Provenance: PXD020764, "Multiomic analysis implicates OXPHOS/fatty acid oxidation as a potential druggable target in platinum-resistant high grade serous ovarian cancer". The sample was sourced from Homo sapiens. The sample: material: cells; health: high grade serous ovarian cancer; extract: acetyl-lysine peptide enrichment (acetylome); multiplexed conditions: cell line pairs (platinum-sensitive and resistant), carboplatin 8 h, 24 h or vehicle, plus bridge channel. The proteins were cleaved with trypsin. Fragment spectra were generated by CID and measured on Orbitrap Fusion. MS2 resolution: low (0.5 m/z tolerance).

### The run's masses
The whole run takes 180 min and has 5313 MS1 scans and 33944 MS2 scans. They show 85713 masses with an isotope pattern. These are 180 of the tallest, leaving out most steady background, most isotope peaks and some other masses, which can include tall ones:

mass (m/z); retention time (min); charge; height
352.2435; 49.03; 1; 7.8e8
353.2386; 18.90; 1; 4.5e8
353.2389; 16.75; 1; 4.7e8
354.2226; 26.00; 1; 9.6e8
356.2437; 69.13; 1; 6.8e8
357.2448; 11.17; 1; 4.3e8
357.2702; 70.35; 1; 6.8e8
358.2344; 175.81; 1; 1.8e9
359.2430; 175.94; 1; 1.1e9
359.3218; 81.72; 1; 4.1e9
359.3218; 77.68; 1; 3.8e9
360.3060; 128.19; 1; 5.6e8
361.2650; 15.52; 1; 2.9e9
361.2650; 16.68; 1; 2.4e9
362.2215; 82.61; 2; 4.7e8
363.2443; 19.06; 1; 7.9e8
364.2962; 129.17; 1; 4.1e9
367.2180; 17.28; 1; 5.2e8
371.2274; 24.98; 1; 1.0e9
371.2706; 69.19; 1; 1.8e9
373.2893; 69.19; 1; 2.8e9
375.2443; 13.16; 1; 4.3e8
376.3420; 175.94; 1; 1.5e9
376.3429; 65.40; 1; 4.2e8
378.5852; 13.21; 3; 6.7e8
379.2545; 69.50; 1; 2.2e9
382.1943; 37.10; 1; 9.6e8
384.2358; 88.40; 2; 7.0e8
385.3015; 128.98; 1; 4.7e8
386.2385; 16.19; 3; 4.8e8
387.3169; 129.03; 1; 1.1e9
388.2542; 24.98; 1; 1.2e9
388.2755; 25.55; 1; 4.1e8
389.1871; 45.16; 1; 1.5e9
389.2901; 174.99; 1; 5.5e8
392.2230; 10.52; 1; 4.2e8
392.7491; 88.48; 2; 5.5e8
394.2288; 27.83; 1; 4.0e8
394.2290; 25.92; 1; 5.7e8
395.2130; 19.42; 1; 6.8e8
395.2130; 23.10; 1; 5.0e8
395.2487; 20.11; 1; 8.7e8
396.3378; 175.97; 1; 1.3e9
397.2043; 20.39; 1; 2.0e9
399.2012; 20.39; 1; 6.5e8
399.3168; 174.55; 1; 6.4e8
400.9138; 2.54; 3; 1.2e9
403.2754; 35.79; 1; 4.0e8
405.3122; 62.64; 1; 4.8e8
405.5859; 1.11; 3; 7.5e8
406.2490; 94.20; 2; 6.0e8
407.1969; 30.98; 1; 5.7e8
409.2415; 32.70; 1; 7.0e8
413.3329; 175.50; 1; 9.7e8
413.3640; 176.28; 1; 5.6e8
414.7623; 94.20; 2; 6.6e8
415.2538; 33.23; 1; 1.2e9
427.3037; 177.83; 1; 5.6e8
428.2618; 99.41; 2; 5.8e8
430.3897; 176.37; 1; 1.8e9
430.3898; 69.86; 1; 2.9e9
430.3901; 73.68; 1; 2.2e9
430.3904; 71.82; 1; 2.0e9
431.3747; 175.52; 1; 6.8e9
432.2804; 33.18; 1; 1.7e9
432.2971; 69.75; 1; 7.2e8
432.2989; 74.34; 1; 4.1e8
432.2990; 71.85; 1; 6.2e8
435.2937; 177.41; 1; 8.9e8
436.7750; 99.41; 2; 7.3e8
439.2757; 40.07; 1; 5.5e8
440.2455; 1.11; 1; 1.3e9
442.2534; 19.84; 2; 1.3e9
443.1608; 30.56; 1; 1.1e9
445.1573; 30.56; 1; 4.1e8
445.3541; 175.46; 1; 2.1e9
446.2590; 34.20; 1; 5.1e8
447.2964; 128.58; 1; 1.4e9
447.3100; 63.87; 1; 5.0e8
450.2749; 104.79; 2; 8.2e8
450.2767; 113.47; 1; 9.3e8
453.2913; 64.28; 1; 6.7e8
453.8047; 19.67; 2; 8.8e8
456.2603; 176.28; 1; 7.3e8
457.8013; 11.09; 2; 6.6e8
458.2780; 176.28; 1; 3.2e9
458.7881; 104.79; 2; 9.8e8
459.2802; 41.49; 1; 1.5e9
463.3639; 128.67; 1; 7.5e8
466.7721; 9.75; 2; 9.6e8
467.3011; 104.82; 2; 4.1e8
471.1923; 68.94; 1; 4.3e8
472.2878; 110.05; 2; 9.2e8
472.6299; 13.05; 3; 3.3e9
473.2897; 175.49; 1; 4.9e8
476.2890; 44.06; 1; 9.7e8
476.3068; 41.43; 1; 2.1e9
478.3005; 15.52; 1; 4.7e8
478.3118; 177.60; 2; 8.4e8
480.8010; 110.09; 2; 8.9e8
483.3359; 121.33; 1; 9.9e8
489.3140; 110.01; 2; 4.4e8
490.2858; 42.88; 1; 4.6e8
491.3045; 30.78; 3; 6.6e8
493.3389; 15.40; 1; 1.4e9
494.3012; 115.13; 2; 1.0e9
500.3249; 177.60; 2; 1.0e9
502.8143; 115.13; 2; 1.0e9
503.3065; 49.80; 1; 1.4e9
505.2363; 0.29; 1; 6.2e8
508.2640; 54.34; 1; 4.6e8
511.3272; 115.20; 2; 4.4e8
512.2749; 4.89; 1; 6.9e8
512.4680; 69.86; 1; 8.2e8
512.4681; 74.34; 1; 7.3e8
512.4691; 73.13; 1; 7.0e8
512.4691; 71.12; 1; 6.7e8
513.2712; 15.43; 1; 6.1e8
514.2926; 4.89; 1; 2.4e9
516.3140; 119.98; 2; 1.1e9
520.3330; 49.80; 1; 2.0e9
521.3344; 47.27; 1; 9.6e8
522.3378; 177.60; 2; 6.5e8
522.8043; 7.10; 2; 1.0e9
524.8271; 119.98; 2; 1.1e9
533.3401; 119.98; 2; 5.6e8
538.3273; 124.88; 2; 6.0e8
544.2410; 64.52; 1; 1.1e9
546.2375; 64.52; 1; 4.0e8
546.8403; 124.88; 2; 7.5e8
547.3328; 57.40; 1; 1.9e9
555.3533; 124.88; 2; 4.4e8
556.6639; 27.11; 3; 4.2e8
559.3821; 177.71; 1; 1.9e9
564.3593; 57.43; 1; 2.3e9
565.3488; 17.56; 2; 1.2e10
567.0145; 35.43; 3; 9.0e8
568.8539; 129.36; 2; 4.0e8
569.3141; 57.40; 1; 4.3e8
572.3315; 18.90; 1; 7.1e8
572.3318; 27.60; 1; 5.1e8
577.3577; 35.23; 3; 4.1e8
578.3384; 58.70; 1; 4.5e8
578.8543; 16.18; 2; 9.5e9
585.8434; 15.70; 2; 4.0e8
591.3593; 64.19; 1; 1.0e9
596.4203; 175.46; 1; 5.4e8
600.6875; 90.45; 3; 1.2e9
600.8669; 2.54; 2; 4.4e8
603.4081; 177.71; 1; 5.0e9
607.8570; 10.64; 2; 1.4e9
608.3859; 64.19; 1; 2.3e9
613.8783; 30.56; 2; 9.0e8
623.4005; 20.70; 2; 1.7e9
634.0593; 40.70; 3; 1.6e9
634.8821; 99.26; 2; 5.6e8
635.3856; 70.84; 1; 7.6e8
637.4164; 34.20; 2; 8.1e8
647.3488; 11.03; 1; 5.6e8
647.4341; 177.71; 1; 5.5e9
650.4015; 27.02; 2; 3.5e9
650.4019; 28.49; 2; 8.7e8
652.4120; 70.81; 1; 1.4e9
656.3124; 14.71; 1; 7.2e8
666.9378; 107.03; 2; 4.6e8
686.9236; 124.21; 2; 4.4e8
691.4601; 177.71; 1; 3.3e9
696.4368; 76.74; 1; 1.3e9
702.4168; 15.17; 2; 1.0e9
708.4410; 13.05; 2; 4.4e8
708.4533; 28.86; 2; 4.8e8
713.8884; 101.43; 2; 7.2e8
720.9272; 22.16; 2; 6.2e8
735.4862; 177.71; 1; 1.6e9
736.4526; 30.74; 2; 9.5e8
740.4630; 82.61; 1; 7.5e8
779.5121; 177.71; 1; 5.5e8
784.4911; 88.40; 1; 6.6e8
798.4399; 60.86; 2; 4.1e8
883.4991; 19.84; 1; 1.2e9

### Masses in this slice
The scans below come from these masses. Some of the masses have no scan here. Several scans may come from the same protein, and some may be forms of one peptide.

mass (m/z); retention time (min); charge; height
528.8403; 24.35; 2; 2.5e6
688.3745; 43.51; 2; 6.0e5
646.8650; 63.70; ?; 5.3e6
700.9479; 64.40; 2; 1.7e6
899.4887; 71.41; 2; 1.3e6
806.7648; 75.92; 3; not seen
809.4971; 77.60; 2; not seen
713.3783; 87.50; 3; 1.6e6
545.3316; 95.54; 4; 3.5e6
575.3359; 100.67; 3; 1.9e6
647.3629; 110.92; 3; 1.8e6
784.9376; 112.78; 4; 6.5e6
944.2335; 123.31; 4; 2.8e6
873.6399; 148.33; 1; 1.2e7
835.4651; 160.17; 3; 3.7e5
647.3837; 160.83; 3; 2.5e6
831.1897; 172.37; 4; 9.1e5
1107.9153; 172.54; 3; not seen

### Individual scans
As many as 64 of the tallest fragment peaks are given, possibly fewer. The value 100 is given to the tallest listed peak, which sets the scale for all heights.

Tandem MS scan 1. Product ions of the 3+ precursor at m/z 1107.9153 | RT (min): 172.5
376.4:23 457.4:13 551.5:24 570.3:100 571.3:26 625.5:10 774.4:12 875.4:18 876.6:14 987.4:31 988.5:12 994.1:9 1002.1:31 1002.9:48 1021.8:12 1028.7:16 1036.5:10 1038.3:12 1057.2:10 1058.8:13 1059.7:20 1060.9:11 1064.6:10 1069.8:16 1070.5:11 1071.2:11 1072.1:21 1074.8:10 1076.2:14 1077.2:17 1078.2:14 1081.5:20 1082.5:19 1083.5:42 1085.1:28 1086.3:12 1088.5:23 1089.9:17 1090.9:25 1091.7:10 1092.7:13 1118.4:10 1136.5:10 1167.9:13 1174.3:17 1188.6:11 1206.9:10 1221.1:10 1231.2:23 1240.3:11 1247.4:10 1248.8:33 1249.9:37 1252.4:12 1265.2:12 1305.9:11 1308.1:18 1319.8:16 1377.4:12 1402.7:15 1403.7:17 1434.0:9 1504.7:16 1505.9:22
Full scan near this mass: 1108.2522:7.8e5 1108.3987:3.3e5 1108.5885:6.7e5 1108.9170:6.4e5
Matched peaks:
y1: 376.4
y4: 774.4
y5: 875.4
y7++: 551.5
y8: 1248.8
y9: 1319.8
b2: 457.4
b3: 570.3
b8: 1188.6
b10: 1402.7
b15++: 1002.1
b16-H2O++: 1028.7
b3 M+1: 571.3
Best match: [TMT6plex]-NLIPFDQMTIEDLNEAFPETK[Acetyl]LDK[TMT6plex]
ID confidence: 0.90
Source protein: ATP synthase peripheral stalk subunit d, mitochondrial (ATP5PD, O75947)

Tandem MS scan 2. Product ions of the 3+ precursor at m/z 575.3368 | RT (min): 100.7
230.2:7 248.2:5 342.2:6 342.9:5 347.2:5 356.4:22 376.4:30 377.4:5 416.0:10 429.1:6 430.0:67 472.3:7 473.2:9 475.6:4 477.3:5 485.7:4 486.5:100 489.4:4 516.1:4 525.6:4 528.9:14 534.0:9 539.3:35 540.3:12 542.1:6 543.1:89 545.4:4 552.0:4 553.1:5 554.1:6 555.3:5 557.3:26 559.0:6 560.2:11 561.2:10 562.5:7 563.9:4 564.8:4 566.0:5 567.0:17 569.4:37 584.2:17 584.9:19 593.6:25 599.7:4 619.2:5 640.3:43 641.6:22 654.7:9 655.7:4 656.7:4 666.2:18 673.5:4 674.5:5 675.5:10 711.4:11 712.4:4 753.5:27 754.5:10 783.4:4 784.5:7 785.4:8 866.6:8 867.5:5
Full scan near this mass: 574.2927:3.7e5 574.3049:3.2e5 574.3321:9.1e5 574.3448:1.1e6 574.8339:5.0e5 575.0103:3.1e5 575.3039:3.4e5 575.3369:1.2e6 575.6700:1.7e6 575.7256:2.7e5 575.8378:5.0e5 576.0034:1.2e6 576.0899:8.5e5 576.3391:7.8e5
Matched peaks:
y1: 376.4
y2: 539.3
y3: 640.3
y4: 753.5
y5: 866.6
b4: 711.4
b4++: 356.4
b5++: 430.0
b6++: 486.5
b7++: 543.1
b8++: 593.6
y7-H2O++: 567.0
b7-H2O++: 534.0
parent-H2O+++: 569.4
y2 M+1: 540.3
y4 M+1: 754.5
y5 M+1: 867.5
Best match: [TMT6plex]-AWSHFLLTYK[TMT6plex]
ID confidence: 0.99
Source protein: Midasin (MDN1, Q9NU22)

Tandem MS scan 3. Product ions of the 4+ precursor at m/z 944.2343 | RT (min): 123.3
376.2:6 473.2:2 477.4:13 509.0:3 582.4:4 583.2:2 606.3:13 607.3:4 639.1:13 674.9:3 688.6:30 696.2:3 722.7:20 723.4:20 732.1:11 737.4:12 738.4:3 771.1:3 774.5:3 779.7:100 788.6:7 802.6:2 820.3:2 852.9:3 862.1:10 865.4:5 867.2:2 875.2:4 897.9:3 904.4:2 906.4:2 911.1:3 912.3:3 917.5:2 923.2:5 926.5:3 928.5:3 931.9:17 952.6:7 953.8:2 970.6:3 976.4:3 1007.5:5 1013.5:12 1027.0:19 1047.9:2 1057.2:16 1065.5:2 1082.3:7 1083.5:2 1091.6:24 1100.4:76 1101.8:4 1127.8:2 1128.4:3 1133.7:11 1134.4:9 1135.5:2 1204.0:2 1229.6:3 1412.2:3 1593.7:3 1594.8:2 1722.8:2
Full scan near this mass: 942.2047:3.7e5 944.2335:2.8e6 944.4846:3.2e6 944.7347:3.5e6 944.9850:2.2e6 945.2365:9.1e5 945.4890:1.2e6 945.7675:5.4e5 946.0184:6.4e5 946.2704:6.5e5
Matched peaks:
y1: 376.2
y2: 477.4
y3: 606.3
y4: 737.4
y5: 865.4
y6: 952.6
y7: 1065.5
y13: 1722.8
y13++: 862.1
y14++: 926.5
y17++: 1100.4
b8++: 582.4
b9++: 639.1
b10++: 688.6
b11++: 732.1
b16++: 1027.0
b25+++: 1013.5
b26+++: 1057.2
b28+++: 1133.7
y14-H2O++: 917.5
y3 M+1: 607.3
y4 M+1: 738.4
Best match: [TMT6plex]-GHDHVLQFLVSIPSYEPQETDSLSQMETK[TMT6plex]
ID confidence: 0.99
Source protein: Periplakin (PPL, O60437)

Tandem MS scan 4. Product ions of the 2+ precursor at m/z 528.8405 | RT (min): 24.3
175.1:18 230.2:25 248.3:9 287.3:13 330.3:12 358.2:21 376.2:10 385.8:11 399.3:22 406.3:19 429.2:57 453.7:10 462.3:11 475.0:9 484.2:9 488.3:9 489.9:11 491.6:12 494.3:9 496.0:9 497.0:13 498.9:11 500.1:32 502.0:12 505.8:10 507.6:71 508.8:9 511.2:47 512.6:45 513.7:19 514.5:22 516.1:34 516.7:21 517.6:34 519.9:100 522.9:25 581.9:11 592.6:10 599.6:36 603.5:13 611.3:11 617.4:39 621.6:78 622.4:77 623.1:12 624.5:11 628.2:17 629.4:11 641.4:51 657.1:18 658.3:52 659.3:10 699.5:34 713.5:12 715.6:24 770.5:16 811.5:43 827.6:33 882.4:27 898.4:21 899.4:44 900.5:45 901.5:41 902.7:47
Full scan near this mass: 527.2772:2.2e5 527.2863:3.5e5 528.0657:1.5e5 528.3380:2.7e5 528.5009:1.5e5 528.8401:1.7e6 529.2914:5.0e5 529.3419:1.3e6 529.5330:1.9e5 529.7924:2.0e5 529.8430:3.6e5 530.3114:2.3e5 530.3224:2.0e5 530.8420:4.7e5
Matched peaks:
y1: 175.1
y5: 628.2
y6: 699.5
y7: 770.5
y7++: 385.8
b1: 287.3
b2: 358.2
b3: 429.2
b5: 641.4
b6: 811.5
y5-NH3: 611.3
parent-H2O++: 519.9
Best match: [TMT6plex]-GAAVIK[Acetyl]AR
ID confidence: 0.98
Source protein: Malate dehydrogenase, cytoplasmic (MDH1, P40925)

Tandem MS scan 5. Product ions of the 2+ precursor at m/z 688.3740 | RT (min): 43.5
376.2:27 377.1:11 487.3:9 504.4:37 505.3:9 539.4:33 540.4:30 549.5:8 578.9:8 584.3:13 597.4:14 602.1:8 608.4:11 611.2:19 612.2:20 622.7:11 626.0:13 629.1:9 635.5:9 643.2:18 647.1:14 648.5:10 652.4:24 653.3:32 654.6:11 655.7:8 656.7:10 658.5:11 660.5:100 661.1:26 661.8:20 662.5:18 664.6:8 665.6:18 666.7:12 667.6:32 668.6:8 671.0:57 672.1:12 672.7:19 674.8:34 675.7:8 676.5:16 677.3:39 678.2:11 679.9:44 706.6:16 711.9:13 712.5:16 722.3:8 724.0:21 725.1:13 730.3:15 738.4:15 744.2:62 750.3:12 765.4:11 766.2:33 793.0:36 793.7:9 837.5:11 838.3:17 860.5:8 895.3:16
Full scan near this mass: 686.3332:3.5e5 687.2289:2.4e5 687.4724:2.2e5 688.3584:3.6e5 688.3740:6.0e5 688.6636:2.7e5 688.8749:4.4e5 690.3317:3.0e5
Matched peaks: no assignments
Best match: none found

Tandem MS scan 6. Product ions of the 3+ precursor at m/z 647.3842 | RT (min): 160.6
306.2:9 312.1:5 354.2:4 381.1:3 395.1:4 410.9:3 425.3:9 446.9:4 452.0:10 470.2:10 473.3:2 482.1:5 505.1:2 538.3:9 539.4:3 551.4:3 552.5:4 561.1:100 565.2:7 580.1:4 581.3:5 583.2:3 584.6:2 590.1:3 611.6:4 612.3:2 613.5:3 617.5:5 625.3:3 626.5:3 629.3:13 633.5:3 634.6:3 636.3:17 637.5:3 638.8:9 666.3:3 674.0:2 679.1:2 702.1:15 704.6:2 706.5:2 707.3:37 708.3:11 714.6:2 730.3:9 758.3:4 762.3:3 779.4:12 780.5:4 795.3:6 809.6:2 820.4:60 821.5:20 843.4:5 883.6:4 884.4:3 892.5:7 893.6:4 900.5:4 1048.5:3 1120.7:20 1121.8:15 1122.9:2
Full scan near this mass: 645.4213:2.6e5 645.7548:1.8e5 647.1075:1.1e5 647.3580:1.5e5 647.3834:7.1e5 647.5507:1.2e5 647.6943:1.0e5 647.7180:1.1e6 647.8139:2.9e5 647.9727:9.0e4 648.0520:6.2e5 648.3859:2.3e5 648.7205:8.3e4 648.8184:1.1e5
Matched peaks:
y2: 312.1
y3: 425.3
y4: 538.3
y6: 779.4
y7: 892.5
y7++: 446.9
y9: 1120.7
y9++: 561.1
b3: 473.3
b4: 636.3
b5: 707.3
b6: 820.4
b8: 1048.5
b9++: 581.3
b11++: 702.1
b14++: 883.6
y4 M+1: 539.4
b4 M+1: 637.5
b5 M+1: 708.3
y6 M+1: 780.5
b6 M+1: 821.5
y7 M+1: 893.6
y9 M+1: 1121.8
Best match: [TMT6plex]-TAAYAIPMLQLLLHR
ID confidence: 0.99
Source protein: Probable ATP-dependent RNA helicase DDX56 (DDX56, Q9NY93)

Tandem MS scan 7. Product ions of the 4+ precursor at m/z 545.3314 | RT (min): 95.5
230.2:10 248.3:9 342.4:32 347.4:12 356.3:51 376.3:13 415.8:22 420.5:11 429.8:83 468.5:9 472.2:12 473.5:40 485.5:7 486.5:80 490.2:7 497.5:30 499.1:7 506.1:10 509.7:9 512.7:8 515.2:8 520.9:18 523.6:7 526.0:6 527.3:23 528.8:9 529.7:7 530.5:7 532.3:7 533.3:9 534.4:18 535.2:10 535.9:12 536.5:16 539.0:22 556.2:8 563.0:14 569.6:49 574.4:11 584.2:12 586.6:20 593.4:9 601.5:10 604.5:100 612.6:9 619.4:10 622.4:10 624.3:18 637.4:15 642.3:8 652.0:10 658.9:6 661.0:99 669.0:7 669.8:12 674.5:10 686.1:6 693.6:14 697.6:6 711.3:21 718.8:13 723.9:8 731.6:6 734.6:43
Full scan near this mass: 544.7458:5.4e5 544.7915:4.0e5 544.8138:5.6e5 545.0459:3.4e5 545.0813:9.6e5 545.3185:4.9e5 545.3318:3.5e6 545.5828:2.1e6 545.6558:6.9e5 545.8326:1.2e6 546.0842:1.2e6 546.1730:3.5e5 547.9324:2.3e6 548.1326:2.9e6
Relative to scan 2, this peptide measures about 454.31 Da heavier. Shared peaks include that scan's b4, b4++, b5++, b6++, b8++ and y1.
Matched peaks:
y1: 376.3
y2: 473.5
y4++: 497.5
y6++: 604.5
y7++: 661.0
y8++: 734.6
y8+++: 490.2
b3: 574.4
b4: 711.3
b4++: 356.3
b5++: 429.8
b6++: 486.5
b8++: 593.4
b10+++: 569.6
Best match: [TMT6plex]-AWSHFLLTYK[TMT6plex]PK[TMT6plex]
ID confidence: 0.99
Source protein: Midasin (MDN1, Q9NU22)

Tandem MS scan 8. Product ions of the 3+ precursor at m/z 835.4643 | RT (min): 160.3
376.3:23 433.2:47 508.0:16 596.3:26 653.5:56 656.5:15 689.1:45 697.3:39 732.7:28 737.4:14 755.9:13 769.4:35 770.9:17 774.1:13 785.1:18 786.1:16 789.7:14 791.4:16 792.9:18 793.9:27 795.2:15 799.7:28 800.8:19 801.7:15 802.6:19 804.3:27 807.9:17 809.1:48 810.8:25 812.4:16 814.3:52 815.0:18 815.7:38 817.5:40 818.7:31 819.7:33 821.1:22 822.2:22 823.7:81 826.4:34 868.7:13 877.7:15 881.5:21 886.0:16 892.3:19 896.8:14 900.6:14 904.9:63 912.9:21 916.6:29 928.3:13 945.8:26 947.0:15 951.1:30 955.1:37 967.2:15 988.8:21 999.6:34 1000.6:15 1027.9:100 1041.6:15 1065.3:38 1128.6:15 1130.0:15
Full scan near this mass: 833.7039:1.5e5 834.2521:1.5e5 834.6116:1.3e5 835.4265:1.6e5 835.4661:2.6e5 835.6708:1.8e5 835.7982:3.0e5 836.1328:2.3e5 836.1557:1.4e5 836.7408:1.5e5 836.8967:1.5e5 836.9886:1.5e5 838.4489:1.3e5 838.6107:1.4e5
Matched peaks:
y1: 376.3
y2: 433.2
y3: 596.3
y4: 697.3
y5: 826.4
y7: 1041.6
y8: 1128.6
y13++: 795.2
y14++: 868.7
b4: 656.5
b5: 769.4
b6: 916.6
b10++: 653.5
b11++: 689.1
b12++: 732.7
b15++: 904.9
b16++: 955.1
b18++: 1065.3
Best match: [TMT6plex]-SLLLLFGGQFASSQETYGK[TMT6plex]
ID confidence: 0.99
Source protein: tRNA (guanine(10)-N(2))-methyltransferase TRMT11 (TRMT11, Q7Z4G4)

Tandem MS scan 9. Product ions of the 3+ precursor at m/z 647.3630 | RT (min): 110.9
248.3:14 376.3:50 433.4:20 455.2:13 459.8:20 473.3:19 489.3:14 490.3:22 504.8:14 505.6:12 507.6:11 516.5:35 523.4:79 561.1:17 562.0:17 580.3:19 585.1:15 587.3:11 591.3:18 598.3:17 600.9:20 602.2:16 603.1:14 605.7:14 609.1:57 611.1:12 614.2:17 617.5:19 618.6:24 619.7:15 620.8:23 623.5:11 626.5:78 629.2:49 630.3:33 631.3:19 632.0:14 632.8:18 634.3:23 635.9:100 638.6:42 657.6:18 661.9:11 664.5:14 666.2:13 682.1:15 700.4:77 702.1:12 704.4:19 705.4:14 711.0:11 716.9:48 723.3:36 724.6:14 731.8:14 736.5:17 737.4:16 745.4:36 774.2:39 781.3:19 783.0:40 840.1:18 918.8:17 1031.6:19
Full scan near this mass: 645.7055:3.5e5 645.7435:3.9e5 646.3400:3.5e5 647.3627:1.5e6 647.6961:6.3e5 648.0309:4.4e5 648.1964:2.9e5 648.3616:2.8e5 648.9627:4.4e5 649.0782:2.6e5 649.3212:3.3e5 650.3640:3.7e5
Matched peaks:
y7: 781.3
y12++: 700.4
b4: 704.4
b8++: 580.3
b9++: 609.1
b13++: 840.1
b3-H2O or b7++: 523.4
Best match: [TMT6plex]-ITPYDVQLGYSVLSR
ID confidence: 0.60
Source protein: Midasin (MDN1, Q9NU22), if the peptide is right

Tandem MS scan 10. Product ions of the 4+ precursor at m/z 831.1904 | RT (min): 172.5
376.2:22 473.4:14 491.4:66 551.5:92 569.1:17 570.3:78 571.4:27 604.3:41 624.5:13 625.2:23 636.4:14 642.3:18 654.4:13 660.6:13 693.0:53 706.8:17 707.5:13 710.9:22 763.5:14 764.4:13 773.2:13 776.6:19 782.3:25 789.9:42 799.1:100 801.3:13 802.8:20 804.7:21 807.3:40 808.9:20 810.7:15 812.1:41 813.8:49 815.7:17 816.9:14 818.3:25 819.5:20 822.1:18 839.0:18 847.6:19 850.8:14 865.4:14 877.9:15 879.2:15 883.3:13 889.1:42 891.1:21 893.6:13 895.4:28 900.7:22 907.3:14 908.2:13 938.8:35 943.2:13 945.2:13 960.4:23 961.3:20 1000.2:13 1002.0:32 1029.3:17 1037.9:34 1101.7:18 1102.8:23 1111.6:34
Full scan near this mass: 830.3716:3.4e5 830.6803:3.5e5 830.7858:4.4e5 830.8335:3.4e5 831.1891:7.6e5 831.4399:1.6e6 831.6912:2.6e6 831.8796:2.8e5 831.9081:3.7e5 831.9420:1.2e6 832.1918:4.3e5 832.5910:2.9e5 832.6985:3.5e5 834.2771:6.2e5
Same neutral mass as scan 1, at another charge and at about the same time. Recurring here: scan 1's b3, b15++, y1 and y7++.
Matched peaks:
y1: 376.2
y2: 491.4
y3: 604.3
y7: 1101.7
y7++: 551.5
y14++: 960.4
b3: 570.3
b15++: 1002.0
b16++: 1037.9
b17++: 1111.6
b3 M+1: 571.4
Best match: [TMT6plex]-NLIPFDQMTIEDLNEAFPETK[Acetyl]LDK[TMT6plex]
ID confidence: 0.90
Source protein: ATP synthase peripheral stalk subunit d, mitochondrial (ATP5PD, O75947)

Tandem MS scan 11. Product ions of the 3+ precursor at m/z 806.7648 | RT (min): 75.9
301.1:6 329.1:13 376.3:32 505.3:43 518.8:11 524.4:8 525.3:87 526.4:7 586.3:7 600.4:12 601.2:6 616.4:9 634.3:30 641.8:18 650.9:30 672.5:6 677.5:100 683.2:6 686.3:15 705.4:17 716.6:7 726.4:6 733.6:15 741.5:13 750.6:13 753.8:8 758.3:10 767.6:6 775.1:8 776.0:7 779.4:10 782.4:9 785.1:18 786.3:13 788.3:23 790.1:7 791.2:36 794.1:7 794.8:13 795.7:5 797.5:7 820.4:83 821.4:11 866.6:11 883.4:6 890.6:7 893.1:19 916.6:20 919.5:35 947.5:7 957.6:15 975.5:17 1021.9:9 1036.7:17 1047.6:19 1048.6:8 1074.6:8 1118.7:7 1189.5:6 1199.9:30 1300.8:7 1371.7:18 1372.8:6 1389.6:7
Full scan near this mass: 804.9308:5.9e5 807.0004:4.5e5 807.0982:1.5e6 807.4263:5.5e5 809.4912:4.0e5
Matched peaks:
y1: 376.3
y2: 505.3
y3: 634.3
y4: 705.4
y5: 820.4
y6: 919.5
y7: 1047.6
y7++: 524.4
y8: 1118.7
y14++: 947.5
b1: 329.1
b3: 525.3
b6: 866.6
b7++: 518.8
b8++: 600.4
b9: 1300.8
b9++: 650.9
b10: 1371.7
b10++: 686.3
b11++: 750.6
b14++: 893.1
b15++: 957.6
b16++: 1021.9
y3-H2O: 616.4
b10-H2O++: 677.5
b11-H2O++: 741.5
b12-H2O++: 791.2
b7 or y16-H2O++: 1036.7
b3 M+1: 526.4
y5 M+1: 821.4
y7 M+1: 1048.6
b10 M+1: 1372.8
Best match: [TMT6plex]-VPVPEDK[Acetyl]YTAQVDAEEK[TMT6plex]
ID confidence: 0.99
Source protein: ATP synthase peripheral stalk subunit d, mitochondrial (ATP5PD, O75947)

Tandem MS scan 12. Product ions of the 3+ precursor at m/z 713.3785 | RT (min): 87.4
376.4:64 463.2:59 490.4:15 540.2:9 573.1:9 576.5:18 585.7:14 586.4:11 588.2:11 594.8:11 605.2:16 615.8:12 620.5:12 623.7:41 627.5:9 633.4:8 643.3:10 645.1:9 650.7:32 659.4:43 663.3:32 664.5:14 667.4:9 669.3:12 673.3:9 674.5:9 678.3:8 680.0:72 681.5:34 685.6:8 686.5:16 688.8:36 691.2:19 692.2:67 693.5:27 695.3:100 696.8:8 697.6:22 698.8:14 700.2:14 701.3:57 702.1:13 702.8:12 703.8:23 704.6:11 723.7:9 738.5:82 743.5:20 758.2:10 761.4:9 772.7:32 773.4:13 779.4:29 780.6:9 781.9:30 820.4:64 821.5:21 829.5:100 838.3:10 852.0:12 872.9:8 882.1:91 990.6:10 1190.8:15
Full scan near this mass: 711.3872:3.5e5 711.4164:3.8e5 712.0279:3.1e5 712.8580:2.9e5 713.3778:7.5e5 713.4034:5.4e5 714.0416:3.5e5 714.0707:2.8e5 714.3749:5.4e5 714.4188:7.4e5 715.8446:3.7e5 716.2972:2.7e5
Matched peaks:
y1: 376.4
y2: 463.2
y3: 576.5
y4: 663.3
b3: 573.1
b4: 743.5
b6: 990.6
b9++: 688.8
b10++: 738.5
b11++: 781.9
b12++: 838.3
b13++: 882.1
b9-H2O++: 680.0
b12-H2O++: 829.5
y4 M+1: 664.5
Best match: [TMT6plex]-EDVK[Acetyl]SC[Carbamidomethyl]AEWVSLSK[TMT6plex]
ID confidence: 0.99
Source protein: ATP synthase peripheral stalk subunit d, mitochondrial (ATP5PD, O75947)

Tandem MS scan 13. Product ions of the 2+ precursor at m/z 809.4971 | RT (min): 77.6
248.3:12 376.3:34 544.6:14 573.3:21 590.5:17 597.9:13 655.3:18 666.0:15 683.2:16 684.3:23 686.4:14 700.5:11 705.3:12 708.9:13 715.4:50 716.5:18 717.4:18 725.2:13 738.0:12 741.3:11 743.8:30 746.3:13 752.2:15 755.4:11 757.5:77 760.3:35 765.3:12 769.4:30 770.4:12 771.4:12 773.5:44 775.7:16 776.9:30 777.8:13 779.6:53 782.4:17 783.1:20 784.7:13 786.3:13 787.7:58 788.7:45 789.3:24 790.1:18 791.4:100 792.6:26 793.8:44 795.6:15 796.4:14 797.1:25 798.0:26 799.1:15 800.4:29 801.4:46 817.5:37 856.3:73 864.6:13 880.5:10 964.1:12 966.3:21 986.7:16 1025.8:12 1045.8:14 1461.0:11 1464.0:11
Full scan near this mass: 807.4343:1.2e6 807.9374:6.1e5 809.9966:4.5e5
Matched peaks:
y1: 376.3
y3: 590.5
y4: 760.3
y5: 817.5
b3: 573.3
b4: 686.4
b5: 801.4
Best match: [TMT6plex]-TIELDGK[Acetyl]TIK[TMT6plex]
ID confidence: 0.99
Source protein: Ras-related protein Rab-1A (RAB1A, P62820) (or a close relative)

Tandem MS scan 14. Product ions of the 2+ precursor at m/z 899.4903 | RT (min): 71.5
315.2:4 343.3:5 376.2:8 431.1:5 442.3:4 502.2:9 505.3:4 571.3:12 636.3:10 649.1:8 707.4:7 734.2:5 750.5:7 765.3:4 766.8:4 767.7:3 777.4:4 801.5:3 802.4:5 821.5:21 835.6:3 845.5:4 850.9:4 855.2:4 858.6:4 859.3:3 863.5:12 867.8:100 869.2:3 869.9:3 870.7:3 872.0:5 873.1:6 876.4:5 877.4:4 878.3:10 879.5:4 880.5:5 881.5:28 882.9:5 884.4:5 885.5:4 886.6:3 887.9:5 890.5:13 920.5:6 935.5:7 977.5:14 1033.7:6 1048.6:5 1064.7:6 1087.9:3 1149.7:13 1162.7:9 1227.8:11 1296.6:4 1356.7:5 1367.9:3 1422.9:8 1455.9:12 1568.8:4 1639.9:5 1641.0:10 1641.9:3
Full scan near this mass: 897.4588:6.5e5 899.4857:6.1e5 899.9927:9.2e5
Matched peaks:
y1: 376.2
y2: 505.3
y3: 636.3
y4: 765.3
y5: 935.5
y6: 1064.7
y7: 1227.8
y8: 1356.7
y9: 1455.9
b1: 343.3
b2: 442.3
b3: 571.3
b5: 863.5
b6: 1033.7
b7: 1162.7
b9: 1422.9
b5-H2O: 845.5
a1: 315.2
a5: 835.6
parent-H2O++: 890.5
Best match: [TMT6plex]-IVEYEK[Acetyl]EMEK[TMT6plex]
ID confidence: 0.99
Source protein: ATP synthase peripheral stalk subunit d, mitochondrial (ATP5PD, O75947)

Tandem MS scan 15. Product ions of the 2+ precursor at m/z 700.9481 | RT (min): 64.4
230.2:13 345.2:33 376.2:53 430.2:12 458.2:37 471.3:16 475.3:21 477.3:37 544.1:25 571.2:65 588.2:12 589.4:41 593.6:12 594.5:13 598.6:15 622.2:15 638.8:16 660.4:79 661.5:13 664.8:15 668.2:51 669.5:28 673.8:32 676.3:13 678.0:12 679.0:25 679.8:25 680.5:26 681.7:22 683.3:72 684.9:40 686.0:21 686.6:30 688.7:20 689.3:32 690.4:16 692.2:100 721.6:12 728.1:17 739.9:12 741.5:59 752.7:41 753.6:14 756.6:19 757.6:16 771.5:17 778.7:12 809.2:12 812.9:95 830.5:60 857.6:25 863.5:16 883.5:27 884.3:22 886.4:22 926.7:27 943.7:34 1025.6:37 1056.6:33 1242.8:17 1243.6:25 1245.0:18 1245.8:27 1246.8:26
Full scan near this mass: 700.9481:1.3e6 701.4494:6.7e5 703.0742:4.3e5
Matched peaks:
y1: 376.2
y2: 475.3
y3: 589.4
y4: 660.4
y5: 830.5
y6: 943.7
y7: 1056.6
b1: 345.2
b2: 458.2
b3: 571.2
b4: 741.5
b7: 1025.6
b6 or y6-NH3: 926.7
parent-H2O++: 692.2
y4 M+1: 661.5
Best match: [TMT6plex]-DLLK[Acetyl]ANVK[TMT6plex]
ID confidence: 0.99
Source protein: Malate dehydrogenase, cytoplasmic (MDH1, P40925)

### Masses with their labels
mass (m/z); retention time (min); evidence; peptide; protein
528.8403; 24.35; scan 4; [TMT6plex]-GAAVIK[Acetyl]AR; MDH1
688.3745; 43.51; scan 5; unknown; -
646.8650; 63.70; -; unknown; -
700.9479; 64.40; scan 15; [TMT6plex]-DLLK[Acetyl]ANVK[TMT6plex]; MDH1
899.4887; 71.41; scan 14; [TMT6plex]-IVEYEK[Acetyl]EMEK[TMT6plex]; ATP5PD
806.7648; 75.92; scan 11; [TMT6plex]-VPVPEDK[Acetyl]YTAQVDAEEK[TMT6plex]; ATP5PD
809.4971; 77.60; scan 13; [TMT6plex]-TIELDGK[Acetyl]TIK[TMT6plex]; RAB1A (or a close relative)
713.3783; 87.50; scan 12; [TMT6plex]-EDVK[Acetyl]SC[Carbamidomethyl]AEWVSLSK[TMT6plex]; ATP5PD
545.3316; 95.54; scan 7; [TMT6plex]-AWSHFLLTYK[TMT6plex]PK[TMT6plex]; MDN1
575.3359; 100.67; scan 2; [TMT6plex]-AWSHFLLTYK[TMT6plex]; MDN1
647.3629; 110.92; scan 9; [TMT6plex]-ITPYDVQLGYSVLSR (uncertain); MDN1, if the peptide is right
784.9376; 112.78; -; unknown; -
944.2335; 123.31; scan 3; [TMT6plex]-GHDHVLQFLVSIPSYEPQETDSLSQMETK[TMT6plex]; PPL
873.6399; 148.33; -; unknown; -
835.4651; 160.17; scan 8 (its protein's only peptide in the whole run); [TMT6plex]-SLLLLFGGQFASSQETYGK[TMT6plex]; TRMT11 (rests on one peptide)
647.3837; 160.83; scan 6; [TMT6plex]-TAAYAIPMLQLLLHR; DDX56
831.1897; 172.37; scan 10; [TMT6plex]-NLIPFDQMTIEDLNEAFPETK[Acetyl]LDK[TMT6plex]; ATP5PD
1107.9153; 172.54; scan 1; [TMT6plex]-NLIPFDQMTIEDLNEAFPETK[Acetyl]LDK[TMT6plex]; ATP5PD

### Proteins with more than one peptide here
- Scans 1, 10, 11, 12 and 14: 4 peptides of ATP synthase peripheral stalk subunit d, mitochondrial (ATP5PD, O75947). These scans cover residues 79-109, 112-121 and 124-147 of its 161 residues.
- Scans 2 and 7: 2 peptides of Midasin (MDN1, Q9NU22). These scans cover residues 2146-2157 of its 5596 residues. Scan 9 may belong here too.
- Scans 4 and 15: 2 peptides of Malate dehydrogenase, cytoplasmic (MDH1, P40925). These scans cover residues 100-107 and 231-238 of its 334 residues.